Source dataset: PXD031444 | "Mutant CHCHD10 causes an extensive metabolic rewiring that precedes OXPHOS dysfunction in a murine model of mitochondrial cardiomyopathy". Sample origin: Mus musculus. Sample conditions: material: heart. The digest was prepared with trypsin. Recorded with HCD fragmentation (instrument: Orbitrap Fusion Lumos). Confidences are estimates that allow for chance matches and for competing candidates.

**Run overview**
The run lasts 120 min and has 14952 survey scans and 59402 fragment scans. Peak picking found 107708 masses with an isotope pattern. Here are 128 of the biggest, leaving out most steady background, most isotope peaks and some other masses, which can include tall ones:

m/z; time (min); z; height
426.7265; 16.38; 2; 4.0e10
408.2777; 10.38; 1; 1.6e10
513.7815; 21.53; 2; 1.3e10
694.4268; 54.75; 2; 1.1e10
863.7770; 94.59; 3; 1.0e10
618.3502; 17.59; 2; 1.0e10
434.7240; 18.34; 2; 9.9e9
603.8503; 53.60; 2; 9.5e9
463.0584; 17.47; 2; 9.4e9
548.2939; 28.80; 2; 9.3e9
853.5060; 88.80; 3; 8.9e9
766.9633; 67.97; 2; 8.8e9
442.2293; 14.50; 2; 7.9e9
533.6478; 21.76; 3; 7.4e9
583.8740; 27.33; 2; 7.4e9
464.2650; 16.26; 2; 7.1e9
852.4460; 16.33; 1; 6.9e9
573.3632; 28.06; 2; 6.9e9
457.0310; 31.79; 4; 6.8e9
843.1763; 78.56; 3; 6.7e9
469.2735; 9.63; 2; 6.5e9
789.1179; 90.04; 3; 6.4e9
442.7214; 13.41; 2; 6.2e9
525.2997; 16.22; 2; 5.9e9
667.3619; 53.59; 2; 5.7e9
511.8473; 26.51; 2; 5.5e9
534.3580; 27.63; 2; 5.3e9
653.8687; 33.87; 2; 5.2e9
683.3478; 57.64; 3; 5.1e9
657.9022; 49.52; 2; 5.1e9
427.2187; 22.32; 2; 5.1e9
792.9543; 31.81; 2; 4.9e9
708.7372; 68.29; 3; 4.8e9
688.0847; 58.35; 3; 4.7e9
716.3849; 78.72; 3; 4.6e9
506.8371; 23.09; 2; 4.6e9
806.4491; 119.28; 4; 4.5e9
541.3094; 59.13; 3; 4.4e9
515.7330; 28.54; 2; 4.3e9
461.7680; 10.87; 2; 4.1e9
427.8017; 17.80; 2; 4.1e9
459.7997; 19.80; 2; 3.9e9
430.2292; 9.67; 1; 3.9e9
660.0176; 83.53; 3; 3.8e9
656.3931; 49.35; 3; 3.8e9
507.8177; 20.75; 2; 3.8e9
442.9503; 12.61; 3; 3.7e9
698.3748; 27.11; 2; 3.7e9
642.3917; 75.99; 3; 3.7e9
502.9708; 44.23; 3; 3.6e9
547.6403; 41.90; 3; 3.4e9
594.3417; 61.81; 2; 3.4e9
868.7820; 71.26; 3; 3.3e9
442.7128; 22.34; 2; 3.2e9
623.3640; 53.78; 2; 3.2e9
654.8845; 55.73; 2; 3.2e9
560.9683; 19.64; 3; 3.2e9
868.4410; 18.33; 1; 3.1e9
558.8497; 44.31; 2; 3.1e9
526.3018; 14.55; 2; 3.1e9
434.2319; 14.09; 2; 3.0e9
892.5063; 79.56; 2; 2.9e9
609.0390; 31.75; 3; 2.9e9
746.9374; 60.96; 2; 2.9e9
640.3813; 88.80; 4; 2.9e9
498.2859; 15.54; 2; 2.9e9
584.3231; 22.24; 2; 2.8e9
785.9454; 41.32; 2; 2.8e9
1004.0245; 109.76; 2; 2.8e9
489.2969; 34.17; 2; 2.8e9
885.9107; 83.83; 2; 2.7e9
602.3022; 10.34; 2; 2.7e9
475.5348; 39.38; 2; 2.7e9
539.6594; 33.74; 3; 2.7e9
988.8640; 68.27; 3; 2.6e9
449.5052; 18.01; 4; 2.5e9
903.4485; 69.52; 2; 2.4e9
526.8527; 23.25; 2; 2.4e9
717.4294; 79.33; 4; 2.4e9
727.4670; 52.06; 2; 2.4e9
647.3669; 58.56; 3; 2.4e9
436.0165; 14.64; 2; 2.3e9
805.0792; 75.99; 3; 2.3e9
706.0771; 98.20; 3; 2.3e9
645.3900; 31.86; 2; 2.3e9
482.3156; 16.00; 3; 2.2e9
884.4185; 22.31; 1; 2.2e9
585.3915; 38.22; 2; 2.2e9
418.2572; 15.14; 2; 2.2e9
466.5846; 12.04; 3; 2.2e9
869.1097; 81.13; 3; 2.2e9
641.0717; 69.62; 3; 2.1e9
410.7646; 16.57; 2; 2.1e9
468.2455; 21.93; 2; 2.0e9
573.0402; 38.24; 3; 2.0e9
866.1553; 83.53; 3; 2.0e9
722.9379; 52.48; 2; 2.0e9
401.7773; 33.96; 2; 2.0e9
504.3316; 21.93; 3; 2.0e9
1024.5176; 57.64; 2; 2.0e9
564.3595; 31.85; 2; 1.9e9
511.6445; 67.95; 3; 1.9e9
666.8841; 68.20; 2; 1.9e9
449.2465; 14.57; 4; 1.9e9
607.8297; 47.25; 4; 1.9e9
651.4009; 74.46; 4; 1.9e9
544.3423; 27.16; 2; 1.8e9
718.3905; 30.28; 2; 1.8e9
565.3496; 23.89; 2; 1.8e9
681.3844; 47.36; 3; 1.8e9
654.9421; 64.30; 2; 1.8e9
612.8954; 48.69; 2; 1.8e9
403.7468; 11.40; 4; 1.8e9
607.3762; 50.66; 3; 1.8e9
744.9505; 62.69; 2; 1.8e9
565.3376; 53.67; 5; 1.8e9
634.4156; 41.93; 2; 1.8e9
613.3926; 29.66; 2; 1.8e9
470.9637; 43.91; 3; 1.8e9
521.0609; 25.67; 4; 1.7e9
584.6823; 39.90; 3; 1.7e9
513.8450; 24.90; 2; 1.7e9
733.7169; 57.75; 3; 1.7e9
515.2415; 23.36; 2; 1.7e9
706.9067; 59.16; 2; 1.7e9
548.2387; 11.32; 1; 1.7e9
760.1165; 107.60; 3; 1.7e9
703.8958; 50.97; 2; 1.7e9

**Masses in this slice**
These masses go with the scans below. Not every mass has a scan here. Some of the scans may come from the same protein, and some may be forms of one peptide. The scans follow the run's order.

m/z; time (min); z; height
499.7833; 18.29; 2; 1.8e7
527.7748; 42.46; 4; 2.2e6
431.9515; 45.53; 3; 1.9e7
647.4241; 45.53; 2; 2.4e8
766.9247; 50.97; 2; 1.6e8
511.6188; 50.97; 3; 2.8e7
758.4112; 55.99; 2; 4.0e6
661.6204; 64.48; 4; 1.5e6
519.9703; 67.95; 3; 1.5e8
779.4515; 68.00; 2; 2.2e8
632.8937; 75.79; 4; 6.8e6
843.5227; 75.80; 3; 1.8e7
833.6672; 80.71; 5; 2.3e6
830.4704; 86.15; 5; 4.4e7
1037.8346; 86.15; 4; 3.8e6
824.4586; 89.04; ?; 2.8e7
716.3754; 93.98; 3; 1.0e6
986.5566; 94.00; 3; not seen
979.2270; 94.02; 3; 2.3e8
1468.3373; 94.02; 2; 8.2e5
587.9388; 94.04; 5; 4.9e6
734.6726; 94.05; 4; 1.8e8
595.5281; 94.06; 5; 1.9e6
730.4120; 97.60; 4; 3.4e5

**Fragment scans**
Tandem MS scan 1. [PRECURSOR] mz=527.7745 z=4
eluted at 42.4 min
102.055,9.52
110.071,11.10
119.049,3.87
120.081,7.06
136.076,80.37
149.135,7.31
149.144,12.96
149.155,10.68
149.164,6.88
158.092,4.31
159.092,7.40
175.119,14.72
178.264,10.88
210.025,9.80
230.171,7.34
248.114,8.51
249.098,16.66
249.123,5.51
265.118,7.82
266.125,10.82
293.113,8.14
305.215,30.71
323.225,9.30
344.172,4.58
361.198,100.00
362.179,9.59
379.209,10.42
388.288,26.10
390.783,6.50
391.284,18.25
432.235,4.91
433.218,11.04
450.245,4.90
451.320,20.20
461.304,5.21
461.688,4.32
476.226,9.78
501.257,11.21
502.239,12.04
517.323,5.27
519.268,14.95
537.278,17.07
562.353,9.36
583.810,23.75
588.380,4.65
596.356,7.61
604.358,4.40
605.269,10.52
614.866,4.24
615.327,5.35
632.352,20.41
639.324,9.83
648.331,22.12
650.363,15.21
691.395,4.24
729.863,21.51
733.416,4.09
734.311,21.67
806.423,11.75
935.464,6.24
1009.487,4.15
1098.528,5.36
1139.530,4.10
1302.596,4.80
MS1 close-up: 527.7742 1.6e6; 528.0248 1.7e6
Ranked matches:
1. QHLASIYEK[TMTpro]EEDWR | 0.99
Marked peaks:
102.055,9.52 (immonium E)
110.071,11.10 (immonium H)
119.049,3.87 (?)
120.081,7.06 (?)
136.076,80.37 (immonium Y)
149.135,7.31 (?)
149.144,12.96 (?)
149.155,10.68 (?)
149.164,6.88 (?)
158.092,4.31 (y1-NH3)
159.092,7.40 (immonium W)
175.119,14.72 (y1)
178.264,10.88 (?)
210.025,9.80 (?)
230.171,7.34 (?)
248.114,8.51 (b2-H2O)
249.098,16.66 (b2-NH3)
249.123,5.51 (?)
265.118,7.82 (int. YE-CO)
266.125,10.82 (b2)
293.113,8.14 (int. YE)
305.215,30.71 (intact tag)
323.225,9.30 (?)
344.172,4.58 (y2-NH3)
361.198,100.00 (y2)
362.179,9.59 (b3-NH3)
379.209,10.42 (b3)
388.288,26.10 (?)
390.783,6.50 (?)
391.284,18.25 (?)
432.235,4.91 (b4-H2O)
433.218,11.04 (b4-NH3)
450.245,4.90 (b4)
451.320,20.20 (?)
461.304,5.21 (?)
461.688,4.32 (?)
476.226,9.78 (y3)
501.257,11.21 (?)
502.239,12.04 (?)
517.323,5.27 (?)
519.268,14.95 (b5-H2O)
537.278,17.07 (b5)
562.353,9.36 (int. EK[TMTpro])
583.810,23.75 (y6²⁺)
588.380,4.65 (?)
596.356,7.61 (?)
604.358,4.40 (?)
605.269,10.52 (y4)
614.866,4.24 (?)
615.327,5.35 (?)
632.352,20.41 (b6-H2O)
639.324,9.83 (y7-H2O²⁺)
648.331,22.12 (y7²⁺)
650.363,15.21 (b6)
691.395,4.24 (int. EK[TMTpro]E)
729.863,21.51 (y8²⁺)
733.416,4.09 (?)
734.311,21.67 (y5)
806.423,11.75 (int. K[TMTpro]EED)
935.464,6.24 (?)
1009.487,4.15 (?)
1098.528,5.36 (?)
1139.530,4.10 (?)
1302.596,4.80 (?)

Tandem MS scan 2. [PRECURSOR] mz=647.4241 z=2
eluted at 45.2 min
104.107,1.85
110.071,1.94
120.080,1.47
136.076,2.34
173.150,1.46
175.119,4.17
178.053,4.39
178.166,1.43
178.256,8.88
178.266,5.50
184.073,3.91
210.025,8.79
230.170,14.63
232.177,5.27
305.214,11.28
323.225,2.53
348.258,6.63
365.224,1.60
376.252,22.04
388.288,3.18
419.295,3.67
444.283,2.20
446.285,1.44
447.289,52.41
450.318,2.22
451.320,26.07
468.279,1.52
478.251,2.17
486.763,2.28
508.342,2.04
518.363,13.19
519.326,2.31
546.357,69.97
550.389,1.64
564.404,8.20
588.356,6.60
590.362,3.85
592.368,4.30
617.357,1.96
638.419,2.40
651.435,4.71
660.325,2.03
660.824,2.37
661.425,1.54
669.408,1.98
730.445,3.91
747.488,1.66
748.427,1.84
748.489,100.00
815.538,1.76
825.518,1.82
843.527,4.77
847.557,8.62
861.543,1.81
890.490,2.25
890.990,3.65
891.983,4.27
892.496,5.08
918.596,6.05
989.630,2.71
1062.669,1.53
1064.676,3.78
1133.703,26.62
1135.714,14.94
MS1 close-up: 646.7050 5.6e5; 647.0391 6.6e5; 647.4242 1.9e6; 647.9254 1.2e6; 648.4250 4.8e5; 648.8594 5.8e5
Ranked matches:
1. [TMTpro]-AAVPSIK[TMTpro] | 0.99
Marked peaks:
104.107,1.85 (?)
110.071,1.94 (?)
120.080,1.47 (?)
136.076,2.34 (?)
173.150,1.46 (?)
175.119,4.17 (?)
178.053,4.39 (?)
178.166,1.43 (?)
178.256,8.88 (?)
178.266,5.50 (?)
184.073,3.91 (?)
210.025,8.79 (?)
230.170,14.63 (?)
232.177,5.27 (?)
305.214,11.28 (intact tag)
323.225,2.53 (?)
348.258,6.63 (a1)
365.224,1.60 (?)
376.252,22.04 (b1)
388.288,3.18 (?)
419.295,3.67 (a2)
444.283,2.20 (?)
446.285,1.44 (?)
447.289,52.41 (b2)
450.318,2.22 (?)
451.320,26.07 (y1)
468.279,1.52 (?)
478.251,2.17 (?)
486.763,2.28 (?)
508.342,2.04 (?)
518.363,13.19 (a3)
519.326,2.31 (?)
546.357,69.97 (b3)
550.389,1.64 (?)
564.404,8.20 (y2)
588.356,6.60 (?)
590.362,3.85 (?)
592.368,4.30 (?)
617.357,1.96 (?)
638.419,2.40 (parent-H2O²⁺)
651.435,4.71 (y3)
660.325,2.03 (?)
660.824,2.37 (?)
661.425,1.54 (?)
669.408,1.98 (?)
730.445,3.91 (b5)
747.488,1.66 (?)
748.427,1.84 (?)
748.489,100.00 (y4)
815.538,1.76 (?)
825.518,1.82 (b6-H2O)
843.527,4.77 (b6)
847.557,8.62 (y5)
861.543,1.81 (?)
890.490,2.25 (?)
890.990,3.65 (?)
891.983,4.27 (?)
892.496,5.08 (?)
918.596,6.05 (y6)
989.630,2.71 (?)
1062.669,1.53 (?)
1064.676,3.78 (?)
1133.703,26.62 (?)
1135.714,14.94 (?)

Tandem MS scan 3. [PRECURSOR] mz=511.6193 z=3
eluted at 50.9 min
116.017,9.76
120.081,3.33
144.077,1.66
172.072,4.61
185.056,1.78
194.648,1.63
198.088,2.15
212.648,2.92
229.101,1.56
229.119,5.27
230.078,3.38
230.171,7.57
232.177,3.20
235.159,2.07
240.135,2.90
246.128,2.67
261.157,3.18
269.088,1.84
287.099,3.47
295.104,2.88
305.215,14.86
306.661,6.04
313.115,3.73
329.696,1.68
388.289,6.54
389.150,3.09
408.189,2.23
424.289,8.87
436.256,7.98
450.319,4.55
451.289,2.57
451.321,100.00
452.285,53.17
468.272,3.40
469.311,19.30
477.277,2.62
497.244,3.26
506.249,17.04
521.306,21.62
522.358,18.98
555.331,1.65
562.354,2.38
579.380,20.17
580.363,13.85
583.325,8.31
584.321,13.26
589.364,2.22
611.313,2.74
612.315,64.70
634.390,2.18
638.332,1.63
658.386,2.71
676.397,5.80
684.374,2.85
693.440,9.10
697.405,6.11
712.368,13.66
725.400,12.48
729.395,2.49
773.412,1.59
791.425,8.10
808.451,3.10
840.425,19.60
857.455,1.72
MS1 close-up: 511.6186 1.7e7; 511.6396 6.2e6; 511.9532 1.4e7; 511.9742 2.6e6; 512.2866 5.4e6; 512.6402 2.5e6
Ranked matches:
1. [TMTpro]-FC[Carbamidomethyl]LDNGAK[TMTpro] | 0.99
Marked peaks:
116.017,9.76 (?)
120.081,3.33 (immonium F)
144.077,1.66 (int. NG-CO)
172.072,4.61 (int. NG)
185.056,1.78 (?)
194.648,1.63 (?)
198.088,2.15 (?)
212.648,2.92 (?)
229.101,1.56 (?)
229.119,5.27 (int. LD)
230.078,3.38 (int. DN)
230.171,7.57 (?)
232.177,3.20 (?)
235.159,2.07 (?)
240.135,2.90 (?)
246.128,2.67 (?)
261.157,3.18 (?)
269.088,1.84 (?)
287.099,3.47 (int. DNG)
295.104,2.88 (?)
305.215,14.86 (intact tag)
306.661,6.04 (?)
313.115,3.73 (?)
329.696,1.68 (?)
388.289,6.54 (?)
389.150,3.09 (int. C[Carbamidomethyl]LD)
408.189,2.23 (?)
424.289,8.87 (a1)
436.256,7.98 (?)
450.319,4.55 (?)
451.289,2.57 (?)
451.321,100.00 (y1)
452.285,53.17 (b1)
468.272,3.40 (?)
469.311,19.30 (?)
477.277,2.62 (?)
497.244,3.26 (?)
506.249,17.04 (?)
521.306,21.62 (?)
522.358,18.98 (y2)
555.331,1.65 (?)
562.354,2.38 (y3-NH3)
579.380,20.17 (y3)
580.363,13.85 (?)
583.325,8.31 (?)
584.321,13.26 (a2)
589.364,2.22 (?)
611.313,2.74 (?)
612.315,64.70 (b2)
634.390,2.18 (?)
638.332,1.63 (?)
658.386,2.71 (?)
676.397,5.80 (y4-NH3)
684.374,2.85 (?)
693.440,9.10 (?)
697.405,6.11 (a3)
712.368,13.66 (?)
725.400,12.48 (b3)
729.395,2.49 (?)
773.412,1.59 (?)
791.425,8.10 (y5-NH3)
808.451,3.10 (y5)
840.425,19.60 (b4)
857.455,1.72 (?)

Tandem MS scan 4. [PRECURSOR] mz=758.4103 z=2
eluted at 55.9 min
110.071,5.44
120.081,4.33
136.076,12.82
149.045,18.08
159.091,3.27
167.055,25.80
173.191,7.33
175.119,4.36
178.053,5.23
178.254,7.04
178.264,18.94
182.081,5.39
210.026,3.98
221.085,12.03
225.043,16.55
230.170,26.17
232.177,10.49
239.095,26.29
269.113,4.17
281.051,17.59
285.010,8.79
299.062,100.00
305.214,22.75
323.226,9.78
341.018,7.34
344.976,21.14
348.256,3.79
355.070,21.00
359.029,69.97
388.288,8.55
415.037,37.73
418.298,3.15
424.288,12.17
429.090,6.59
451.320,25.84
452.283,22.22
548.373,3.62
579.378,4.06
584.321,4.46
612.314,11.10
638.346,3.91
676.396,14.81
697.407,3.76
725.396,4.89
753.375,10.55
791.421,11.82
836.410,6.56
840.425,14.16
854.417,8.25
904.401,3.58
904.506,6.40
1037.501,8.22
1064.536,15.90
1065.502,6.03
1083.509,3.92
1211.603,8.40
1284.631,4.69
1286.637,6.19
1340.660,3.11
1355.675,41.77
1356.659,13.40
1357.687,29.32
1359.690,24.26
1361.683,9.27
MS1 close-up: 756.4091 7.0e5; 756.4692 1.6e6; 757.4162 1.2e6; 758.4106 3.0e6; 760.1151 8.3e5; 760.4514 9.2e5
Relative to scan 3, this peptide measures about 17.03 Da lighter. Recurring here: that scan's b1, b2, b3, b4, y1 and y3. Moved by the same mass: scan 3's y5 to 791.421.
Ranked matches:
1. [TMTpro]-FC[Carbamidomethyl]LDN[Ammonia-loss]GAK[TMTpro] | 0.90
Marked peaks:
110.071,5.44 (?)
120.081,4.33 (immonium F)
136.076,12.82 (?)
149.045,18.08 (?)
159.091,3.27 (?)
167.055,25.80 (?)
173.191,7.33 (?)
175.119,4.36 (?)
178.053,5.23 (?)
178.254,7.04 (?)
178.264,18.94 (?)
182.081,5.39 (?)
210.026,3.98 (?)
221.085,12.03 (?)
225.043,16.55 (?)
230.170,26.17 (?)
232.177,10.49 (?)
239.095,26.29 (?)
269.113,4.17 (?)
281.051,17.59 (?)
285.010,8.79 (?)
299.062,100.00 (?)
305.214,22.75 (intact tag)
323.226,9.78 (?)
341.018,7.34 (?)
344.976,21.14 (?)
348.256,3.79 (?)
355.070,21.00 (?)
359.029,69.97 (?)
388.288,8.55 (?)
415.037,37.73 (?)
418.298,3.15 (?)
424.288,12.17 (a1)
429.090,6.59 (?)
451.320,25.84 (y1)
452.283,22.22 (b1)
548.373,3.62 (?)
579.378,4.06 (y3)
584.321,4.46 (a2)
612.314,11.10 (b2)
638.346,3.91 (?)
676.396,14.81 (y4)
697.407,3.76 (a3)
725.396,4.89 (b3)
753.375,10.55 (?)
791.421,11.82 (y5)
836.410,6.56 (?)
840.425,14.16 (b4)
854.417,8.25 (?)
904.401,3.58 (?)
904.506,6.40 (y6)
1037.501,8.22 (a7)
1064.536,15.90 (y7)
1065.502,6.03 (b7)
1083.509,3.92 (?)
1211.603,8.40 (?)
1284.631,4.69 (?)
1286.637,6.19 (?)
1340.660,3.11 (?)
1355.675,41.77 (?)
1356.659,13.40 (?)
1357.687,29.32 (?)
1359.690,24.26 (?)
1361.683,9.27 (?)

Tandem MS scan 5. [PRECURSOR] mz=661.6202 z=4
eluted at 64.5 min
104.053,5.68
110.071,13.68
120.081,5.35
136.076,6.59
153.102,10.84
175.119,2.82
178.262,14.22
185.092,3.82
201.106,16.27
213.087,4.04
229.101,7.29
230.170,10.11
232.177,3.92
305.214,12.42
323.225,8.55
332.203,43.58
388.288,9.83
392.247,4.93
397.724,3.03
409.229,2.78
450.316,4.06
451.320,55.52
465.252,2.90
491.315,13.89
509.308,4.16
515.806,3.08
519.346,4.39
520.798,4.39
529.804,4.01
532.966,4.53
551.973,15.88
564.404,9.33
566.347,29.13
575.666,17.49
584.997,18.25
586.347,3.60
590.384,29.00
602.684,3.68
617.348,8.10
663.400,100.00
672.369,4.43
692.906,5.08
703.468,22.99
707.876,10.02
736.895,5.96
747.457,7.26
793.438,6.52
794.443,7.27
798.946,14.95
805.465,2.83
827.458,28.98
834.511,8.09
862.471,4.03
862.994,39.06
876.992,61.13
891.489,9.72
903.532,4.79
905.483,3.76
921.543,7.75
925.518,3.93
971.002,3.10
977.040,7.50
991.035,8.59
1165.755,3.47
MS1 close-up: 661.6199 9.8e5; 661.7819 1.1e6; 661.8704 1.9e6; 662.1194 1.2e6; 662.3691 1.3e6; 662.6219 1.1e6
Ranked matches:
1. [TMTpro]-SVVLMSHLGRPDGVPMPDK[TMTpro] | 0.99
Marked peaks:
104.053,5.68 (immonium M)
110.071,13.68 (immonium H)
120.081,5.35 (?)
136.076,6.59 (?)
153.102,10.84 (?)
175.119,2.82 (?)
178.262,14.22 (?)
185.092,3.82 (int. PD-CO)
201.106,16.27 (int. PM-CO)
213.087,4.04 (int. PD)
229.101,7.29 (int. PM)
230.170,10.11 (?)
232.177,3.92 (?)
305.214,12.42 (intact tag)
323.225,8.55 (?)
332.203,43.58 (y3²⁺)
388.288,9.83 (?)
392.247,4.93 (b1)
397.724,3.03 (y4²⁺)
409.229,2.78 (?)
450.316,4.06 (?)
451.320,55.52 (y1)
465.252,2.90 (?)
491.315,13.89 (b2)
509.308,4.16 (?)
515.806,3.08 (?)
519.346,4.39 (?)
520.798,4.39 (b7-H2O²⁺)
529.804,4.01 (b7²⁺)
532.966,4.53 (b12³⁺)
551.973,15.88 (b13³⁺)
564.404,9.33 (?)
566.347,29.13 (y2)
575.666,17.49 (?)
584.997,18.25 (b14³⁺)
586.347,3.60 (b8²⁺)
590.384,29.00 (b3)
602.684,3.68 (?)
617.348,8.10 (b15³⁺)
663.400,100.00 (y3)
672.369,4.43 (?)
692.906,5.08 (b10²⁺)
703.468,22.99 (b4)
707.876,10.02 (?)
736.895,5.96 (y11²⁺)
747.457,7.26 (?)
793.438,6.52 (y12²⁺)
794.443,7.27 (y4)
798.946,14.95 (b12²⁺)
805.465,2.83 (?)
827.458,28.98 (b13²⁺)
834.511,8.09 (b5)
862.471,4.03 (?)
862.994,39.06 (?)
876.992,61.13 (b14²⁺)
891.489,9.72 (y5)
903.532,4.79 (b6-H2O)
905.483,3.76 (y14²⁺)
921.543,7.75 (b6)
925.518,3.93 (b15²⁺)
971.002,3.10 (y15²⁺)
977.040,7.50 (?)
991.035,8.59 (b16²⁺)
1165.755,3.47 (?)

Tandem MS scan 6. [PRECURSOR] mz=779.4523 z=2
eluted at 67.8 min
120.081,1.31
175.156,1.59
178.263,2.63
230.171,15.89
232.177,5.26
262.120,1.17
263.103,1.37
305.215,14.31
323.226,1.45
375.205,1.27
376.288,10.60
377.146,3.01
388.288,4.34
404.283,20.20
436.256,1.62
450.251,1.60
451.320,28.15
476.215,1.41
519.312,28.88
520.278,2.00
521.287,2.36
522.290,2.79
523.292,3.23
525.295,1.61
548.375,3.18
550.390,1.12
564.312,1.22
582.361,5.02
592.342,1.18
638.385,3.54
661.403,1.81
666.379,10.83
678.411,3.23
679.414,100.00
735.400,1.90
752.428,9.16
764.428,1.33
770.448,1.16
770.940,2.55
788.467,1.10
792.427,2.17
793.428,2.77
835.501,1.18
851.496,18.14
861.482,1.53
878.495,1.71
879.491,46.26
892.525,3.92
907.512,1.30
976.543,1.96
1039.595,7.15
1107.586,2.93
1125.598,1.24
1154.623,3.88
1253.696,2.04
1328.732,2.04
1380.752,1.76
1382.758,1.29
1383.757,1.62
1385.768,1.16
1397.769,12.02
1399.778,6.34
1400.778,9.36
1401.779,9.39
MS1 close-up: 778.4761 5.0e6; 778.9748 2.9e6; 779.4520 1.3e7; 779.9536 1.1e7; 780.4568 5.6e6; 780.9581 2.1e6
Ranked matches:
1. [TMTpro]-VDFNVPMK[TMTpro] | 0.99
Marked peaks:
120.081,1.31 (immonium F)
175.156,1.59 (?)
178.263,2.63 (?)
230.171,15.89 (?)
232.177,5.26 (?)
262.120,1.17 (int. FN)
263.103,1.37 (int. DF)
305.215,14.31 (intact tag)
323.226,1.45 (?)
375.205,1.27 (?)
376.288,10.60 (a1)
377.146,3.01 (int. DFN)
388.288,4.34 (?)
404.283,20.20 (b1)
436.256,1.62 (?)
450.251,1.60 (?)
451.320,28.15 (y1)
476.215,1.41 (int. DFNV)
519.312,28.88 (b2)
520.278,2.00 (?)
521.287,2.36 (?)
522.290,2.79 (?)
523.292,3.23 (?)
525.295,1.61 (?)
548.375,3.18 (?)
550.390,1.12 (?)
564.312,1.22 (?)
582.361,5.02 (y2)
592.342,1.18 (?)
638.385,3.54 (a3)
661.403,1.81 (y3-H2O)
666.379,10.83 (b3)
678.411,3.23 (?)
679.414,100.00 (y3)
735.400,1.90 (?)
752.428,9.16 (?)
764.428,1.33 (?)
770.448,1.16 (parent-H2O²⁺)
770.940,2.55 (parent-NH3²⁺)
788.467,1.10 (?)
792.427,2.17 (?)
793.428,2.77 (?)
835.501,1.18 (?)
851.496,18.14 (a5)
861.482,1.53 (b5-H2O)
878.495,1.71 (?)
879.491,46.26 (b5)
892.525,3.92 (y5)
907.512,1.30 (?)
976.543,1.96 (b6)
1039.595,7.15 (y6)
1107.586,2.93 (b7)
1125.598,1.24 (?)
1154.623,3.88 (y7)
1253.696,2.04 (?)
1328.732,2.04 (?)
1380.752,1.76 (?)
1382.758,1.29 (?)
1383.757,1.62 (?)
1385.768,1.16 (?)
1397.769,12.02 (?)
1399.778,6.34 (?)
1400.778,9.36 (?)
1401.779,9.39 (?)

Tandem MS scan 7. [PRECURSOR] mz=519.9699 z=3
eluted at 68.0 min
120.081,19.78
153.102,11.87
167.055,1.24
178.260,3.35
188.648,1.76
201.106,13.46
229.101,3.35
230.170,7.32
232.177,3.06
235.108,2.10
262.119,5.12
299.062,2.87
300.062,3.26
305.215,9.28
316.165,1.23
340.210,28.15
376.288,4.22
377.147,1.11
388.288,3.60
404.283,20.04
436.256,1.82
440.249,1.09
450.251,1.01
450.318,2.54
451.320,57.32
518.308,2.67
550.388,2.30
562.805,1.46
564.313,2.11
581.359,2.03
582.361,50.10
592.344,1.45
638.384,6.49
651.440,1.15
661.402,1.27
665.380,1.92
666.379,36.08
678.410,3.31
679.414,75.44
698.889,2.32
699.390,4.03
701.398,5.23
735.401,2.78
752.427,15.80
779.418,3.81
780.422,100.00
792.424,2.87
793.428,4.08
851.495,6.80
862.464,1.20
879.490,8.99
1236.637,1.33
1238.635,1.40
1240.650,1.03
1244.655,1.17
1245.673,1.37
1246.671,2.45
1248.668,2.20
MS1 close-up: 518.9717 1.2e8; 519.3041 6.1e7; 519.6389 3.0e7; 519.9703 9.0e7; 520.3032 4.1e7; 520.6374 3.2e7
The same neutral mass as scan 6, at another charge and at about the same time. Shared peaks include that scan's b1, b3, b5, y1, y2 and y3.
Ranked matches:
1. [TMTpro]-VDFNVPMK[TMTpro] | 0.99
Marked peaks:
120.081,19.78 (immonium F)
153.102,11.87 (?)
167.055,1.24 (?)
178.260,3.35 (?)
188.648,1.76 (?)
201.106,13.46 (int. PM-CO)
229.101,3.35 (int. PM)
230.170,7.32 (?)
232.177,3.06 (?)
235.108,2.10 (?)
262.119,5.12 (int. FN)
299.062,2.87 (?)
300.062,3.26 (?)
305.215,9.28 (intact tag)
316.165,1.23 (?)
340.210,28.15 (y3²⁺)
376.288,4.22 (a1)
377.147,1.11 (int. DFN)
388.288,3.60 (?)
404.283,20.04 (b1)
436.256,1.82 (?)
440.249,1.09 (?)
450.251,1.01 (?)
450.318,2.54 (?)
451.320,57.32 (y1)
518.308,2.67 (?)
550.388,2.30 (?)
562.805,1.46 (?)
564.313,2.11 (?)
581.359,2.03 (?)
582.361,50.10 (y2)
592.344,1.45 (?)
638.384,6.49 (a3)
651.440,1.15 (?)
661.402,1.27 (y3-H2O)
665.380,1.92 (?)
666.379,36.08 (b3)
678.410,3.31 (?)
679.414,75.44 (y3)
698.889,2.32 (?)
699.390,4.03 (?)
701.398,5.23 (?)
735.401,2.78 (?)
752.427,15.80 (a4)
779.418,3.81 (?)
780.422,100.00 (b4)
792.424,2.87 (?)
793.428,4.08 (?)
851.495,6.80 (a5)
862.464,1.20 (b5-NH3)
879.490,8.99 (b5)
1236.637,1.33 (?)
1238.635,1.40 (?)
1240.650,1.03 (?)
1244.655,1.17 (?)
1245.673,1.37 (?)
1246.671,2.45 (?)
1248.668,2.20 (?)

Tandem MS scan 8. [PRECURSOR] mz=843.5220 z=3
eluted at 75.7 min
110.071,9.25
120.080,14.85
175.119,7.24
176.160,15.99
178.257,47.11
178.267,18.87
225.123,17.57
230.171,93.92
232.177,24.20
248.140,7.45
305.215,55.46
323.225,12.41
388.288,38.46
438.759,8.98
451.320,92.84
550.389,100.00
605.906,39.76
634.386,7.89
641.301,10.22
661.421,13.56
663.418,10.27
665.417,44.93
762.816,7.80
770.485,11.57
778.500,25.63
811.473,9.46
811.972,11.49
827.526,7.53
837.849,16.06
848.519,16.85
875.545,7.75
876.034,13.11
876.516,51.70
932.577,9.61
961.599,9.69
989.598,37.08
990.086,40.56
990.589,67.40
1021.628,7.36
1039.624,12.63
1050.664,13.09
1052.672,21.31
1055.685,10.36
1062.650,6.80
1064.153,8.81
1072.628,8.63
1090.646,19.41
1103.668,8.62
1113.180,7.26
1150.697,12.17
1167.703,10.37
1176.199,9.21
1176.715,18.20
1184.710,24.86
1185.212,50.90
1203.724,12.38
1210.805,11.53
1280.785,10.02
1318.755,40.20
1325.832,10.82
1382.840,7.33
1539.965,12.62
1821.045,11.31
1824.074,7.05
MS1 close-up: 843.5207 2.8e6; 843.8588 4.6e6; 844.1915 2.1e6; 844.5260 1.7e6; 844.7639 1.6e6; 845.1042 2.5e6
Ranked matches:
1. [Acetyl]-SLSNK[TMTpro]LTLDK[TMTpro]LDVK[TMTpro] | 0.99
Marked peaks:
110.071,9.25 (?)
120.080,14.85 (?)
175.119,7.24 (?)
176.160,15.99 (?)
178.257,47.11 (?)
178.267,18.87 (?)
225.123,17.57 (b2-H2O)
230.171,93.92 (?)
232.177,24.20 (?)
248.140,7.45 (?)
305.215,55.46 (intact tag)
323.225,12.41 (?)
388.288,38.46 (?)
438.759,8.98 (b5²⁺)
451.320,92.84 (y1)
550.389,100.00 (y2)
605.906,39.76 (y5²⁺)
634.386,7.89 (int. SNK[TMTpro])
641.301,10.22 (?)
661.421,13.56 (int. LDK[TMTpro])
663.418,10.27 (y6²⁺)
665.417,44.93 (y3)
762.816,7.80 (y12³⁺)
770.485,11.57 (y8²⁺)
778.500,25.63 (y4)
811.473,9.46 (?)
811.972,11.49 (?)
827.526,7.53 (?)
837.849,16.06 (parent-NH3³⁺)
848.519,16.85 (a5)
875.545,7.75 (?)
876.034,13.11 (b10²⁺)
876.516,51.70 (b5)
932.577,9.61 (b11²⁺)
961.599,9.69 (a6)
989.598,37.08 (b6)
990.086,40.56 (b12²⁺)
990.589,67.40 (b12²⁺+i)
1021.628,7.36 (?)
1039.624,12.63 (b13²⁺)
1050.664,13.09 (?)
1052.672,21.31 (?)
1055.685,10.36 (?)
1062.650,6.80 (a7)
1064.153,8.81 (?)
1072.628,8.63 (b7-H2O)
1090.646,19.41 (b7)
1103.668,8.62 (?)
1113.180,7.26 (?)
1150.697,12.17 (?)
1167.703,10.37 (?)
1176.199,9.21 (?)
1176.715,18.20 (?)
1184.710,24.86 (?)
1185.212,50.90 (?)
1203.724,12.38 (b8)
1210.805,11.53 (y5)
1280.785,10.02 (?)
1318.755,40.20 (b9)
1325.832,10.82 (y6)
1382.840,7.33 (?)
1539.965,12.62 (y8)
1821.045,11.31 (?)
1824.074,7.05 (?)

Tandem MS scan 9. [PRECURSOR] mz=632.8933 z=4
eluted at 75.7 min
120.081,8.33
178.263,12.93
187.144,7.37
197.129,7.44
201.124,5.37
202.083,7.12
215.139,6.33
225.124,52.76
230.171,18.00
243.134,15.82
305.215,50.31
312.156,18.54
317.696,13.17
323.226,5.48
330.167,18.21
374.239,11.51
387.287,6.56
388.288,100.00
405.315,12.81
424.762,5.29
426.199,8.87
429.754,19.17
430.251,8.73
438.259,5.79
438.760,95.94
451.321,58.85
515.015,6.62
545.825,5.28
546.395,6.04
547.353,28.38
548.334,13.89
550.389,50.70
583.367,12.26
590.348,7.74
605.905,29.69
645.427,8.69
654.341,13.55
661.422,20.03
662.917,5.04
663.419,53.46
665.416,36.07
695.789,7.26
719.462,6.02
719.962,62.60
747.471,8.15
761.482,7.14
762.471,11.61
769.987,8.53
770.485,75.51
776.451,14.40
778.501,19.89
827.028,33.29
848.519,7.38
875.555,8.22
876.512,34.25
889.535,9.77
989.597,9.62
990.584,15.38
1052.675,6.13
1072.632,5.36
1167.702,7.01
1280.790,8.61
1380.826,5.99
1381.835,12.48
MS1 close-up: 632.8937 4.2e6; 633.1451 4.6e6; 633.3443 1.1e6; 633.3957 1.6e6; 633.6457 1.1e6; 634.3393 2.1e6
Same neutral mass as scan 8, in a different charge state and at about the same time. The peaks in common include that scan's b6, y1, y2, y3, y4, y5²⁺, y6²⁺ and y8²⁺.
Ranked matches:
1. [Acetyl]-SLSNK[TMTpro]LTLDK[TMTpro]LDVK[TMTpro] | 0.99
Marked peaks:
120.081,8.33 (?)
178.263,12.93 (?)
187.144,7.37 (?)
197.129,7.44 (?)
201.124,5.37 (int. LS)
202.083,7.12 (int. SN)
215.139,6.33 (a2)
225.124,52.76 (b2-H2O)
230.171,18.00 (?)
243.134,15.82 (b2)
305.215,50.31 (intact tag)
312.156,18.54 (b3-H2O)
317.696,13.17 (?)
323.226,5.48 (?)
330.167,18.21 (b3)
374.239,11.51 (?)
387.287,6.56 (?)
388.288,100.00 (?)
405.315,12.81 (?)
424.762,5.29 (?)
426.199,8.87 (b4-H2O)
429.754,19.17 (b5-H2O²⁺)
430.251,8.73 (b5-NH3²⁺)
438.259,5.79 (?)
438.760,95.94 (b5²⁺)
451.321,58.85 (y1)
515.015,6.62 (?)
545.825,5.28 (b7²⁺)
546.395,6.04 (int. K[TMTpro]L)
547.353,28.38 (int. NK[TMTpro])
548.334,13.89 (int. DK[TMTpro])
550.389,50.70 (y2)
583.367,12.26 (?)
590.348,7.74 (?)
605.905,29.69 (y5²⁺)
645.427,8.69 (?)
654.341,13.55 (?)
661.422,20.03 (int. LDK[TMTpro])
662.917,5.04 (?)
663.419,53.46 (y6²⁺)
665.416,36.07 (y3)
695.789,7.26 (y10³⁺)
719.462,6.02 (?)
719.962,62.60 (y7²⁺)
747.471,8.15 (int. LSNK[TMTpro])
761.482,7.14 (y4-NH3)
762.471,11.61 (int. TLDK[TMTpro])
769.987,8.53 (?)
770.485,75.51 (y8²⁺)
776.451,14.40 (int. DK[TMTpro]LD)
778.501,19.89 (y4)
827.028,33.29 (y9²⁺)
848.519,7.38 (a5)
875.555,8.22 (?)
876.512,34.25 (b5)
889.535,9.77 (?)
989.597,9.62 (b6)
990.584,15.38 (?)
1052.675,6.13 (?)
1072.632,5.36 (b7-H2O)
1167.702,7.01 (?)
1280.790,8.61 (?)
1380.826,5.99 (?)
1381.835,12.48 (?)

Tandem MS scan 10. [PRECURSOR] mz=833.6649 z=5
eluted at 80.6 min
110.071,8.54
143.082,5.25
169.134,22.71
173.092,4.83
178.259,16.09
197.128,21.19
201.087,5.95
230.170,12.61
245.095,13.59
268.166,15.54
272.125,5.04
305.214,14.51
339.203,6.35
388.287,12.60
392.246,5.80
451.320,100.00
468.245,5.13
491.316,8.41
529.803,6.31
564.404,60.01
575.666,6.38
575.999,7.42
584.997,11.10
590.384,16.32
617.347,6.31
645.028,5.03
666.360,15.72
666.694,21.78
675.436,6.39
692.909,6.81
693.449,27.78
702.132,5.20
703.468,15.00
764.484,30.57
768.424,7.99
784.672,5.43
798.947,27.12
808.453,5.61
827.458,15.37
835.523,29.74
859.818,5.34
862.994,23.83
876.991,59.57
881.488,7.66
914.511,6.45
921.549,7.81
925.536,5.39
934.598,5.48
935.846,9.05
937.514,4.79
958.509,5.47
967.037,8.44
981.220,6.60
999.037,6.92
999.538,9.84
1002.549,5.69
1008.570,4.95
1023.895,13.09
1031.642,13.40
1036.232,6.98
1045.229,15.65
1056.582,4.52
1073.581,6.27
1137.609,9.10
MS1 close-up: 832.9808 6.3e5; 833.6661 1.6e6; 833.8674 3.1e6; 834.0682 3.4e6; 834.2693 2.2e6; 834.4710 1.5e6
Compared with scan 5, this peptide measures about 1520.84 Da heavier. Shared peaks include that scan's b7²⁺, b10²⁺, b12²⁺, b13²⁺, b14²⁺, b14³⁺, b15³⁺ and y1.
Ranked matches:
1. [TMTpro]-SVVLMSHLGRPDGVPM[Oxidation]PDK[TMTpro]YSLEPVAAELK[TMTpro] | 0.99
Marked peaks:
110.071,8.54 (immonium H)
143.082,5.25 (int. AA)
169.134,22.71 (int. VP-CO)
173.092,4.83 (int. AE-CO)
178.259,16.09 (?)
197.128,21.19 (int. VP)
201.087,5.95 (int. AE)
230.170,12.61 (?)
245.095,13.59 (int. PM[Oxidation])
268.166,15.54 (int. PVA)
272.125,5.04 (int. DGV)
305.214,14.51 (intact tag)
339.203,6.35 (int. PVAA)
388.287,12.60 (?)
392.246,5.80 (b1)
451.320,100.00 (y1)
468.245,5.13 (int. PVAAE)
491.316,8.41 (b2)
529.803,6.31 (b7²⁺)
564.404,60.01 (y2)
575.666,6.38 (?)
575.999,7.42 (?)
584.997,11.10 (b14³⁺)
590.384,16.32 (b3)
617.347,6.31 (b15³⁺)
645.028,5.03 (?)
666.360,15.72 (b16³⁺)
666.694,21.78 (b16³⁺+i)
675.436,6.39 (y3-H2O)
692.909,6.81 (b10²⁺)
693.449,27.78 (y3)
702.132,5.20 (?)
703.468,15.00 (b4)
764.484,30.57 (y4)
768.424,7.99 (?)
784.672,5.43 (?)
798.947,27.12 (b12²⁺)
808.453,5.61 (int. PDK[TMTpro]Y)
827.458,15.37 (b13²⁺)
835.523,29.74 (y5)
859.818,5.34 (?)
862.994,23.83 (?)
876.991,59.57 (b14²⁺)
881.488,7.66 (?)
914.511,6.45 (?)
921.549,7.81 (b6)
925.536,5.39 (?)
934.598,5.48 (y6)
935.846,9.05 (?)
937.514,4.79 (?)
958.509,5.47 (?)
967.037,8.44 (?)
981.220,6.60 (?)
999.037,6.92 (b16²⁺)
999.538,9.84 (b16²⁺+i)
1002.549,5.69 (?)
1008.570,4.95 (int. PDK[TMTpro]YSL)
1023.895,13.09 (?)
1031.642,13.40 (y7)
1036.232,6.98 (?)
1045.229,15.65 (b23³⁺)
1056.582,4.52 (?)
1073.581,6.27 (?)
1137.609,9.10 (?)

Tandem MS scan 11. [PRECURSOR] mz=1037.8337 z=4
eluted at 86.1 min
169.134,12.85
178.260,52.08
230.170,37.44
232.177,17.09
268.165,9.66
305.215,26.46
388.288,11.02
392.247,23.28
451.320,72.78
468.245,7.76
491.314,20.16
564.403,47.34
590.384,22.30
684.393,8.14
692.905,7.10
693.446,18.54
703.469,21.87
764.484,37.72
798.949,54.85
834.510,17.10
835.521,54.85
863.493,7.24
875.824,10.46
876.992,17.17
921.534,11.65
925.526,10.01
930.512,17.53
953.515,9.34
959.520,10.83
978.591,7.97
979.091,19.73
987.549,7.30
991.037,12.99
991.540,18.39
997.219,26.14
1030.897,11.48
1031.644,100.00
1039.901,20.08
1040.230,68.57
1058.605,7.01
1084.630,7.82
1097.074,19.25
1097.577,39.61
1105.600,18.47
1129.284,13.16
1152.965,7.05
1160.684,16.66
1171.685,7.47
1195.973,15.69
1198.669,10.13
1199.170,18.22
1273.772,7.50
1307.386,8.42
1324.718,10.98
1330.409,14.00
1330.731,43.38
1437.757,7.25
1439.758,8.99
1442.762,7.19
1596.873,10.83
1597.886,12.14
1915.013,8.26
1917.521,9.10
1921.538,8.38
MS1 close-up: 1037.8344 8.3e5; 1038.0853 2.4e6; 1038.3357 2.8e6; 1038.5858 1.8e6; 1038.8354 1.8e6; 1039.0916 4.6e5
Relative to scan 10, this peptide measures about 15.98 Da lighter. Recurring here: that scan's b12²⁺, b14²⁺, y1, y2, y3, y4, y5 and y7. Shifted by that mass, divided by the ion's charge: that scan's b16²⁺ to 991.037, b23³⁺ to 1039.901.
Ranked matches:
1. [TMTpro]-SVVLMSHLGRPDGVPMPDK[TMTpro]YSLEPVAAELK[TMTpro] | 0.99
Marked peaks:
169.134,12.85 (?)
178.260,52.08 (?)
230.170,37.44 (?)
232.177,17.09 (?)
268.165,9.66 (int. PVA)
305.215,26.46 (intact tag)
388.288,11.02 (?)
392.247,23.28 (b1)
451.320,72.78 (y1)
468.245,7.76 (int. PVAAE)
491.314,20.16 (b2)
564.403,47.34 (y2)
590.384,22.30 (b3)
684.393,8.14 (b10-NH3²⁺)
692.905,7.10 (b10²⁺)
693.446,18.54 (y3)
703.469,21.87 (b4)
764.484,37.72 (y4)
798.949,54.85 (b12²⁺)
834.510,17.10 (b5)
835.521,54.85 (y5)
863.493,7.24 (?)
875.824,10.46 (b19³⁺)
876.992,17.17 (b14²⁺)
921.534,11.65 (b6)
925.526,10.01 (b15²⁺)
930.512,17.53 (?)
953.515,9.34 (?)
959.520,10.83 (?)
978.591,7.97 (y12²⁺)
979.091,19.73 (?)
987.549,7.30 (?)
991.037,12.99 (b16²⁺)
991.540,18.39 (b16²⁺+i)
997.219,26.14 (?)
1030.897,11.48 (y23³⁺)
1031.644,100.00 (y7)
1039.901,20.08 (b23³⁺)
1040.230,68.57 (b23³⁺+i)
1058.605,7.01 (b7)
1084.630,7.82 (y14²⁺)
1097.074,19.25 (b18²⁺)
1097.577,39.61 (b18²⁺+i)
1105.600,18.47 (y25³⁺)
1129.284,13.16 (?)
1152.965,7.05 (?)
1160.684,16.66 (y8)
1171.685,7.47 (b8)
1195.973,15.69 (?)
1198.669,10.13 (y16²⁺)
1199.170,18.22 (y16²⁺+i)
1273.772,7.50 (y9)
1307.386,8.42 (?)
1324.718,10.98 (?)
1330.409,14.00 (?)
1330.731,43.38 (?)
1437.757,7.25 (?)
1439.758,8.99 (?)
1442.762,7.19 (?)
1596.873,10.83 (b12)
1597.886,12.14 (b12+i)
1915.013,8.26 (?)
1917.521,9.10 (?)
1921.538,8.38 (?)

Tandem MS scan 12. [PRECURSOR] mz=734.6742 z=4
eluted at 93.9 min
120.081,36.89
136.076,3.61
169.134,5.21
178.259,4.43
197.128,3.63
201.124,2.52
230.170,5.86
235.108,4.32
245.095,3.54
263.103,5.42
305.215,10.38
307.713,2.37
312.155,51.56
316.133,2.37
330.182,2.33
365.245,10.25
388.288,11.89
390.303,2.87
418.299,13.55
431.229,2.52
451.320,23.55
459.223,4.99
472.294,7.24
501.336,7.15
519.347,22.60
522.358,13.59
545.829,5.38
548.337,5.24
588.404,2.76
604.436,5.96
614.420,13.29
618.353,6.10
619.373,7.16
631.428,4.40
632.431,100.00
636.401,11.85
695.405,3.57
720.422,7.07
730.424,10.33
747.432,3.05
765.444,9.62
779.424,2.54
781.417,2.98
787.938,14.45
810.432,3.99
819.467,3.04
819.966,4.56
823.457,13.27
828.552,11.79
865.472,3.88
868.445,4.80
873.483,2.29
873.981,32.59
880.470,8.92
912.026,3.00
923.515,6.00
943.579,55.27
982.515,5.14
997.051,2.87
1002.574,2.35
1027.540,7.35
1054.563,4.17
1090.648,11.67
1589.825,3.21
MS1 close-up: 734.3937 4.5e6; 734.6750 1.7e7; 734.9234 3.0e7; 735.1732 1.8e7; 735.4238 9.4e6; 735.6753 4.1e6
Ranked matches:
1. [TMTpro]-ITLPVDFVTADK[TMTpro]FDENAK[TMTpro] | 0.99
Marked peaks:
120.081,36.89 (immonium F)
136.076,3.61 (?)
169.134,5.21 (int. PV-CO)
178.259,4.43 (?)
197.128,3.63 (int. PV)
201.124,2.52 (int. VT)
230.170,5.86 (?)
235.108,4.32 (int. DF-CO)
245.095,3.54 (?)
263.103,5.42 (int. DF)
305.215,10.38 (intact tag)
307.713,2.37 (?)
312.155,51.56 (int. PVD)
316.133,2.37 (?)
330.182,2.33 (?)
365.245,10.25 (?)
388.288,11.89 (?)
390.303,2.87 (a1)
418.299,13.55 (b1)
431.229,2.52 (?)
451.320,23.55 (y1)
459.223,4.99 (int. PVDF)
472.294,7.24 (?)
501.336,7.15 (b2-H2O)
519.347,22.60 (b2)
522.358,13.59 (y2)
545.829,5.38 (?)
548.337,5.24 (int. DK[TMTpro])
588.404,2.76 (?)
604.436,5.96 (a3)
614.420,13.29 (b3-H2O)
618.353,6.10 (?)
619.373,7.16 (y3-NH3)
631.428,4.40 (?)
632.431,100.00 (b3)
636.401,11.85 (y3)
695.405,3.57 (int. DK[TMTpro]F)
720.422,7.07 (int. TADK[TMTpro])
730.424,10.33 (y7²⁺)
747.432,3.05 (y4-H2O)
765.444,9.62 (y4)
779.424,2.54 (y8-NH3²⁺)
781.417,2.98 (?)
787.938,14.45 (y8²⁺)
810.432,3.99 (int. DK[TMTpro]FD)
819.467,3.04 (?)
819.966,4.56 (?)
823.457,13.27 (y9²⁺)
828.552,11.79 (b5)
865.472,3.88 (y10-NH3²⁺)
868.445,4.80 (?)
873.483,2.29 (?)
873.981,32.59 (y10²⁺)
880.470,8.92 (y5)
912.026,3.00 (?)
923.515,6.00 (y11²⁺)
943.579,55.27 (b6)
982.515,5.14 (?)
997.051,2.87 (y12²⁺)
1002.574,2.35 (?)
1027.540,7.35 (y6)
1054.563,4.17 (y13²⁺)
1090.648,11.67 (b7)
1589.825,3.21 (?)

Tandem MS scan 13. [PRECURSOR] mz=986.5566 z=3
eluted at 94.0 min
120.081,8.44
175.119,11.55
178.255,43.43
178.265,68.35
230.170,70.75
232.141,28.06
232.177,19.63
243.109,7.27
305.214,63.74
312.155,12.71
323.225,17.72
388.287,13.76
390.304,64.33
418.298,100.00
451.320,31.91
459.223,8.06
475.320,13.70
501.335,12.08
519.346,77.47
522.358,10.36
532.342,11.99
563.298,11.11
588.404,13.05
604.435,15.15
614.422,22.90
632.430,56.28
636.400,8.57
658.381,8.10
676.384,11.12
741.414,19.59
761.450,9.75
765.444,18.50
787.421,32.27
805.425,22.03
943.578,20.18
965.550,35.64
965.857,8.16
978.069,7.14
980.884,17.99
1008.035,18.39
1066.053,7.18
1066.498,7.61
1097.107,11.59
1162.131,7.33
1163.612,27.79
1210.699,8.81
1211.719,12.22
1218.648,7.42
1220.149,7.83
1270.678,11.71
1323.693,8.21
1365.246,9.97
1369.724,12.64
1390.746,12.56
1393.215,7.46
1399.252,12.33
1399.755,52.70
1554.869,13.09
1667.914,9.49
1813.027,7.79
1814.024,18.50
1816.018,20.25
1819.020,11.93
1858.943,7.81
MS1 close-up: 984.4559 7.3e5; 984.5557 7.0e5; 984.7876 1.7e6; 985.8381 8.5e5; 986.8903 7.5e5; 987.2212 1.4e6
Compared with scan 12, the neutral mass is about 21.98 Da heavier. The peaks in common include scan 12's b1, b2, b3, b6, y1, y2, y3 and y4. Moved by the same mass, divided by the ion's charge: scan 12's y7²⁺ to 741.414, y12²⁺ to 1008.035.
Ranked matches:
1. [TMTpro]-ITLPVDFVTADK[TMTpro]FDENAK[TMTpro] with a sodium ion in place of a proton (+21.982 Da); the site is not settled | 0.90
Marked peaks:
120.081,8.44 (immonium F)
175.119,11.55 (?)
178.255,43.43 (?)
178.265,68.35 (?)
230.170,70.75 (?)
232.141,28.06 (?)
232.177,19.63 (?)
243.109,7.27 (?)
305.214,63.74 (intact tag)
312.155,12.71 (int. PVD)
323.225,17.72 (?)
388.287,13.76 (?)
390.304,64.33 (a1)
418.298,100.00 (b1)
451.320,31.91 (y1)
459.223,8.06 (int. PVDF)
475.320,13.70 (?)
501.335,12.08 (b2-H2O)
519.346,77.47 (b2)
522.358,10.36 (y2)
532.342,11.99 (?)
563.298,11.11 (?)
588.404,13.05 (?)
604.435,15.15 (a3)
614.422,22.90 (b3-H2O)
632.430,56.28 (b3)
636.400,8.57 (y3)
658.381,8.10 (?)
676.384,11.12 (?)
741.414,19.59 (y7²⁺)
761.450,9.75 (?)
765.444,18.50 (y4)
787.421,32.27 (?)
805.425,22.03 (?)
943.578,20.18 (b6)
965.550,35.64 (?)
965.857,8.16 (?)
978.069,7.14 (?)
980.884,17.99 (parent-NH3³⁺)
1008.035,18.39 (y12²⁺)
1066.053,7.18 (?)
1066.498,7.61 (?)
1097.107,11.59 (b14²⁺)
1162.131,7.33 (?)
1163.612,27.79 (y15²⁺)
1210.699,8.81 (?)
1211.719,12.22 (?)
1218.648,7.42 (b16²⁺)
1220.149,7.83 (y16²⁺)
1270.678,11.71 (y17²⁺)
1323.693,8.21 (?)
1365.246,9.97 (?)
1369.724,12.64 (?)
1390.746,12.56 (?)
1393.215,7.46 (?)
1399.252,12.33 (?)
1399.755,52.70 (?)
1554.869,13.09 (?)
1667.914,9.49 (?)
1813.027,7.79 (?)
1814.024,18.50 (?)
1816.018,20.25 (?)
1819.020,11.93 (?)
1858.943,7.81 (?)

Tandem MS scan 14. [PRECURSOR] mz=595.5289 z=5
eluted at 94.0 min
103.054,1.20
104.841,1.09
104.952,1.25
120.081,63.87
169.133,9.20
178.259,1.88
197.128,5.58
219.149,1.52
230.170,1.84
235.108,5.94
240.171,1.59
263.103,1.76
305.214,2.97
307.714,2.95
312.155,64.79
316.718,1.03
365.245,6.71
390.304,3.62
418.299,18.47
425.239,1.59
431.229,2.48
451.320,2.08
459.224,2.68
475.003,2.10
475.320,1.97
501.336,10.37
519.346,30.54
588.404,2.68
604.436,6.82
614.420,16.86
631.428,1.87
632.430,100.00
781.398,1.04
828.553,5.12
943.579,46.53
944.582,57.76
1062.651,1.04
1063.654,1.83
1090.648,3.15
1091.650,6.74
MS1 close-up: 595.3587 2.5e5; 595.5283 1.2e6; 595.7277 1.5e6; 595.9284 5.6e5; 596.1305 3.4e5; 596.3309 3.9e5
Ranked matches:
1. [TMTpro]-ITLPVDFVTADK[TMTpro]FDENAK[TMTpro] and a calcium ion in place of two protons (+37.947 Da), position not fixed by the fragments | 0.40
Marked peaks:
103.054,1.20 (?)
104.841,1.09 (?)
104.952,1.25 (?)
120.081,63.87 (immonium F)
169.133,9.20 (int. PV-CO)
178.259,1.88 (?)
197.128,5.58 (int. PV)
219.149,1.52 (?)
230.170,1.84 (?)
235.108,5.94 (int. DF-CO)
240.171,1.59 (?)
263.103,1.76 (int. DF)
305.214,2.97 (intact tag)
307.714,2.95 (?)
312.155,64.79 (int. PVD)
316.718,1.03 (?)
365.245,6.71 (?)
390.304,3.62 (a1)
418.299,18.47 (b1)
425.239,1.59 (int. LPVD)
431.229,2.48 (?)
451.320,2.08 (y1)
459.224,2.68 (int. PVDF)
475.003,2.10 (?)
475.320,1.97 (?)
501.336,10.37 (b2-H2O)
519.346,30.54 (b2)
588.404,2.68 (?)
604.436,6.82 (a3)
614.420,16.86 (b3-H2O)
631.428,1.87 (?)
632.430,100.00 (b3)
781.398,1.04 (y15³⁺)
828.553,5.12 (b5)
943.579,46.53 (b6)
944.582,57.76 (?)
1062.651,1.04 (a7)
1063.654,1.83 (?)
1090.648,3.15 (b7)
1091.650,6.74 (?)

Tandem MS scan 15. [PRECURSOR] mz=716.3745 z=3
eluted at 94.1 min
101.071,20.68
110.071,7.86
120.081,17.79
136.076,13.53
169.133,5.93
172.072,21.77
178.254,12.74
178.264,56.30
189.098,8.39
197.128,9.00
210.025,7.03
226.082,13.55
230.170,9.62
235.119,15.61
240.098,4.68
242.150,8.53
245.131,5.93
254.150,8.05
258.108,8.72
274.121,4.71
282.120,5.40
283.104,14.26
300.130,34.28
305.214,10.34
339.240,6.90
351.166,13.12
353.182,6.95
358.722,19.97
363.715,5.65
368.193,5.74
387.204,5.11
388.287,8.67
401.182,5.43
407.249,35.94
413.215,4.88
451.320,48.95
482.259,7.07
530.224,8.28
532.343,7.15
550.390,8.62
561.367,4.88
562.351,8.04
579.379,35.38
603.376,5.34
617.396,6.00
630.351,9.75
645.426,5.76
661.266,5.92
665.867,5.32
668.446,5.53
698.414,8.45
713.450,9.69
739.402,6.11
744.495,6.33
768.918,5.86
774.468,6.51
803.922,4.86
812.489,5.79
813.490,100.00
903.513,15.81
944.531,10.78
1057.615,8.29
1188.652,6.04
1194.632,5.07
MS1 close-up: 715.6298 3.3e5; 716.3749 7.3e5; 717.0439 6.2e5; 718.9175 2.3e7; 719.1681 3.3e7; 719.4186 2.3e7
Ranked matches:
1. GNQLQEFAAMLMPHQK[TMTpro] | 0.99
Marked peaks:
101.071,20.68 (immonium Q)
110.071,7.86 (immonium H)
120.081,17.79 (immonium F)
136.076,13.53 (?)
169.133,5.93 (?)
172.072,21.77 (b2)
178.254,12.74 (?)
178.264,56.30 (?)
189.098,8.39 (?)
197.128,9.00 (?)
210.025,7.03 (?)
226.082,13.55 (?)
230.170,9.62 (?)
235.119,15.61 (int. PH)
240.098,4.68 (int. QE-H2O)
242.150,8.53 (int. QL)
245.131,5.93 (int. ML)
254.150,8.05 (?)
258.108,8.72 (int. QE)
274.121,4.71 (int. AAM)
282.120,5.40 (b3-H2O)
283.104,14.26 (b3-NH3)
300.130,34.28 (b3)
305.214,10.34 (intact tag)
339.240,6.90 (?)
351.166,13.12 (?)
353.182,6.95 (?)
358.722,19.97 (y3²⁺)
363.715,5.65 (?)
368.193,5.74 (?)
387.204,5.11 (int. AAML)
388.287,8.67 (?)
401.182,5.43 (?)
407.249,35.94 (y4²⁺)
413.215,4.88 (b4)
451.320,48.95 (y1)
482.259,7.07 (?)
530.224,8.28 (?)
532.343,7.15 (?)
550.390,8.62 (?)
561.367,4.88 (y2-H2O)
562.351,8.04 (y2-NH3)
579.379,35.38 (y2)
603.376,5.34 (?)
617.396,6.00 (?)
630.351,9.75 (y8²⁺)
645.426,5.76 (?)
661.266,5.92 (?)
665.867,5.32 (y9²⁺)
668.446,5.53 (?)
698.414,8.45 (?)
713.450,9.69 (?)
739.402,6.11 (y10²⁺)
744.495,6.33 (?)
768.918,5.86 (?)
774.468,6.51 (?)
803.922,4.86 (y11²⁺)
812.489,5.79 (?)
813.490,100.00 (y4)
903.513,15.81 (?)
944.531,10.78 (y5)
1057.615,8.29 (y6)
1188.652,6.04 (y7)
1194.632,5.07 (?)

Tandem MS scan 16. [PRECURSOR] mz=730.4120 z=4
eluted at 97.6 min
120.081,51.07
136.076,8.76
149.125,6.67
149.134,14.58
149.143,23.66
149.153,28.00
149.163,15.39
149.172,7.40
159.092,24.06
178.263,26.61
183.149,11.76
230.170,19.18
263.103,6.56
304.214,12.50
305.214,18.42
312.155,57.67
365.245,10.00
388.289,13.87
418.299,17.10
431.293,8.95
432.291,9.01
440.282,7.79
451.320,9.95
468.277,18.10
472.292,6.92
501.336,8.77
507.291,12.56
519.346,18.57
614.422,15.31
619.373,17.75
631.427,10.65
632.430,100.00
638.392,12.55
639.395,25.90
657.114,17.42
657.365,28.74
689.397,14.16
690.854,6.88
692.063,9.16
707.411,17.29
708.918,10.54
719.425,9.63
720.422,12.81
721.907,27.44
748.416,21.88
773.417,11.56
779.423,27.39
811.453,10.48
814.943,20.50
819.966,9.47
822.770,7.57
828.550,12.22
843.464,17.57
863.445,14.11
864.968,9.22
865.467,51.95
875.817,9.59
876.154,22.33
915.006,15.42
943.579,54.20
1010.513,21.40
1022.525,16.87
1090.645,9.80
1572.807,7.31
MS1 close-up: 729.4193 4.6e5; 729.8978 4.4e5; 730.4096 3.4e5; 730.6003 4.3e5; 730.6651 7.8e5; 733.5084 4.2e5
Relative to scan 12, this peptide measures about 17.05 Da lighter. Shared peaks include scan 12's b1, b2, b3, b5, b6, b7 and y1. Shifted by that mass, divided by the ion's charge: that scan's y6 to 1010.513, y7²⁺ to 721.907, y8²⁺ to 779.423, y9²⁺ to 814.943, y10²⁺ to 865.467.
Ranked matches:
1. [TMTpro]-ITLPVDFVTADK[TMTpro]FDEN[Ammonia-loss]AK[TMTpro] | 0.75
Marked peaks:
120.081,51.07 (immonium F)
136.076,8.76 (?)
149.125,6.67 (?)
149.134,14.58 (?)
149.143,23.66 (?)
149.153,28.00 (?)
149.163,15.39 (?)
149.172,7.40 (?)
159.092,24.06 (?)
178.263,26.61 (?)
183.149,11.76 (?)
230.170,19.18 (?)
263.103,6.56 (int. DF)
304.214,12.50 (?)
305.214,18.42 (intact tag)
312.155,57.67 (int. PVD)
365.245,10.00 (?)
388.289,13.87 (?)
418.299,17.10 (b1)
431.293,8.95 (?)
432.291,9.01 (?)
440.282,7.79 (?)
451.320,9.95 (y1)
468.277,18.10 (?)
472.292,6.92 (?)
501.336,8.77 (b2-H2O)
507.291,12.56 (?)
519.346,18.57 (b2)
614.422,15.31 (b3-H2O)
619.373,17.75 (y3)
631.427,10.65 (?)
632.430,100.00 (b3)
638.392,12.55 (?)
639.395,25.90 (?)
657.114,17.42 (?)
657.365,28.74 (?)
689.397,14.16 (?)
690.854,6.88 (?)
692.063,9.16 (?)
707.411,17.29 (?)
708.918,10.54 (?)
719.425,9.63 (?)
720.422,12.81 (int. TADK[TMTpro])
721.907,27.44 (y7²⁺)
748.416,21.88 (y4)
773.417,11.56 (?)
779.423,27.39 (y8²⁺)
811.453,10.48 (?)
814.943,20.50 (y9²⁺)
819.966,9.47 (?)
822.770,7.57 (?)
828.550,12.22 (b5)
843.464,17.57 (?)
863.445,14.11 (y5)
864.968,9.22 (?)
865.467,51.95 (y10²⁺)
875.817,9.59 (?)
876.154,22.33 (?)
915.006,15.42 (y11²⁺)
943.579,54.20 (b6)
1010.513,21.40 (y6)
1022.525,16.87 (?)
1090.645,9.80 (b7)
1572.807,7.31 (?)

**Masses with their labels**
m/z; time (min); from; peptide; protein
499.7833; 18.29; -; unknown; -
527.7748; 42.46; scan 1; QHLASIYEK[TMTpro]EEDWR; Cops4
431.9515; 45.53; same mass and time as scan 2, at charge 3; [TMTpro]-AAVPSIK[TMTpro]; Pgk1
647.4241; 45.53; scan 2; [TMTpro]-AAVPSIK[TMTpro]; Pgk1
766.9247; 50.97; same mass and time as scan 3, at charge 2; [TMTpro]-FC[Carbamidomethyl]LDNGAK[TMTpro]; Pgk1
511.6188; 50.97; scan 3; [TMTpro]-FC[Carbamidomethyl]LDNGAK[TMTpro]; Pgk1
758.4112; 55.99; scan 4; [TMTpro]-FC[Carbamidomethyl]LDN[Ammonia-loss]GAK[TMTpro]; Pgk1
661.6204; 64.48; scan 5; [TMTpro]-SVVLMSHLGRPDGVPMPDK[TMTpro]; Pgk1
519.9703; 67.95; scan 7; [TMTpro]-VDFNVPMK[TMTpro]; Pgk1 (or a close relative)
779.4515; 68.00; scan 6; [TMTpro]-VDFNVPMK[TMTpro]; Pgk1 (or a close relative)
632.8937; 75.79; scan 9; [Acetyl]-SLSNK[TMTpro]LTLDK[TMTpro]LDVK[TMTpro]; Pgk1
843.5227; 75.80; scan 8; [Acetyl]-SLSNK[TMTpro]LTLDK[TMTpro]LDVK[TMTpro]; Pgk1
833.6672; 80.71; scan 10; [TMTpro]-SVVLMSHLGRPDGVPM[Oxidation]PDK[TMTpro]YSLEPVAAELK[TMTpro]; Pgk1
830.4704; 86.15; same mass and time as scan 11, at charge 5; [TMTpro]-SVVLMSHLGRPDGVPMPDK[TMTpro]YSLEPVAAELK[TMTpro]; Pgk1
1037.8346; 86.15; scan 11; [TMTpro]-SVVLMSHLGRPDGVPMPDK[TMTpro]YSLEPVAAELK[TMTpro]; Pgk1
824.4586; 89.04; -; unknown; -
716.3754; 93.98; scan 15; GNQLQEFAAMLMPHQK[TMTpro]; Cops4
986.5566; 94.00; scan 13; [TMTpro]-ITLPVDFVTADK[TMTpro]FDENAK[TMTpro] with a sodium ion in place of a proton (+21.982 Da) (unlocalised); Pgk1
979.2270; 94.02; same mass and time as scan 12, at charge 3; [TMTpro]-ITLPVDFVTADK[TMTpro]FDENAK[TMTpro]; Pgk1
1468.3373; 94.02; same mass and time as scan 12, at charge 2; [TMTpro]-ITLPVDFVTADK[TMTpro]FDENAK[TMTpro]; Pgk1
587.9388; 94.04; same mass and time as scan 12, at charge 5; [TMTpro]-ITLPVDFVTADK[TMTpro]FDENAK[TMTpro]; Pgk1
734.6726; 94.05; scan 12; [TMTpro]-ITLPVDFVTADK[TMTpro]FDENAK[TMTpro]; Pgk1
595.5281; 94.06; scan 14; [TMTpro]-ITLPVDFVTADK[TMTpro]FDENAK[TMTpro] with a calcium ion in place of two protons (+37.947 Da); the site is not settled (only a guess); Pgk1, if the peptide is right
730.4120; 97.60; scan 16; [TMTpro]-ITLPVDFVTADK[TMTpro]FDEN[Ammonia-loss]AK[TMTpro] (uncertain); Pgk1, if the peptide is right

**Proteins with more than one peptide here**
- Scans 1 and 15: 2 peptides of COP9 signalosome complex subunit 4 (Cops4, O88544). These scans cover residues 108-121 and 275-290 of its 406 residues.
- Scans 2, 3, 4, 5, 6, 7, 8, 9, 10, 11, 12 and 13: 7 peptides of Phosphoglycerate kinase 1 (Pgk1, P09411). These scans cover residues 2-15, 23-30, 42-86 and 280-297 of its 417 residues. 1 of the peptides could also come from a close relative. Scans 14 and 16 may belong here too.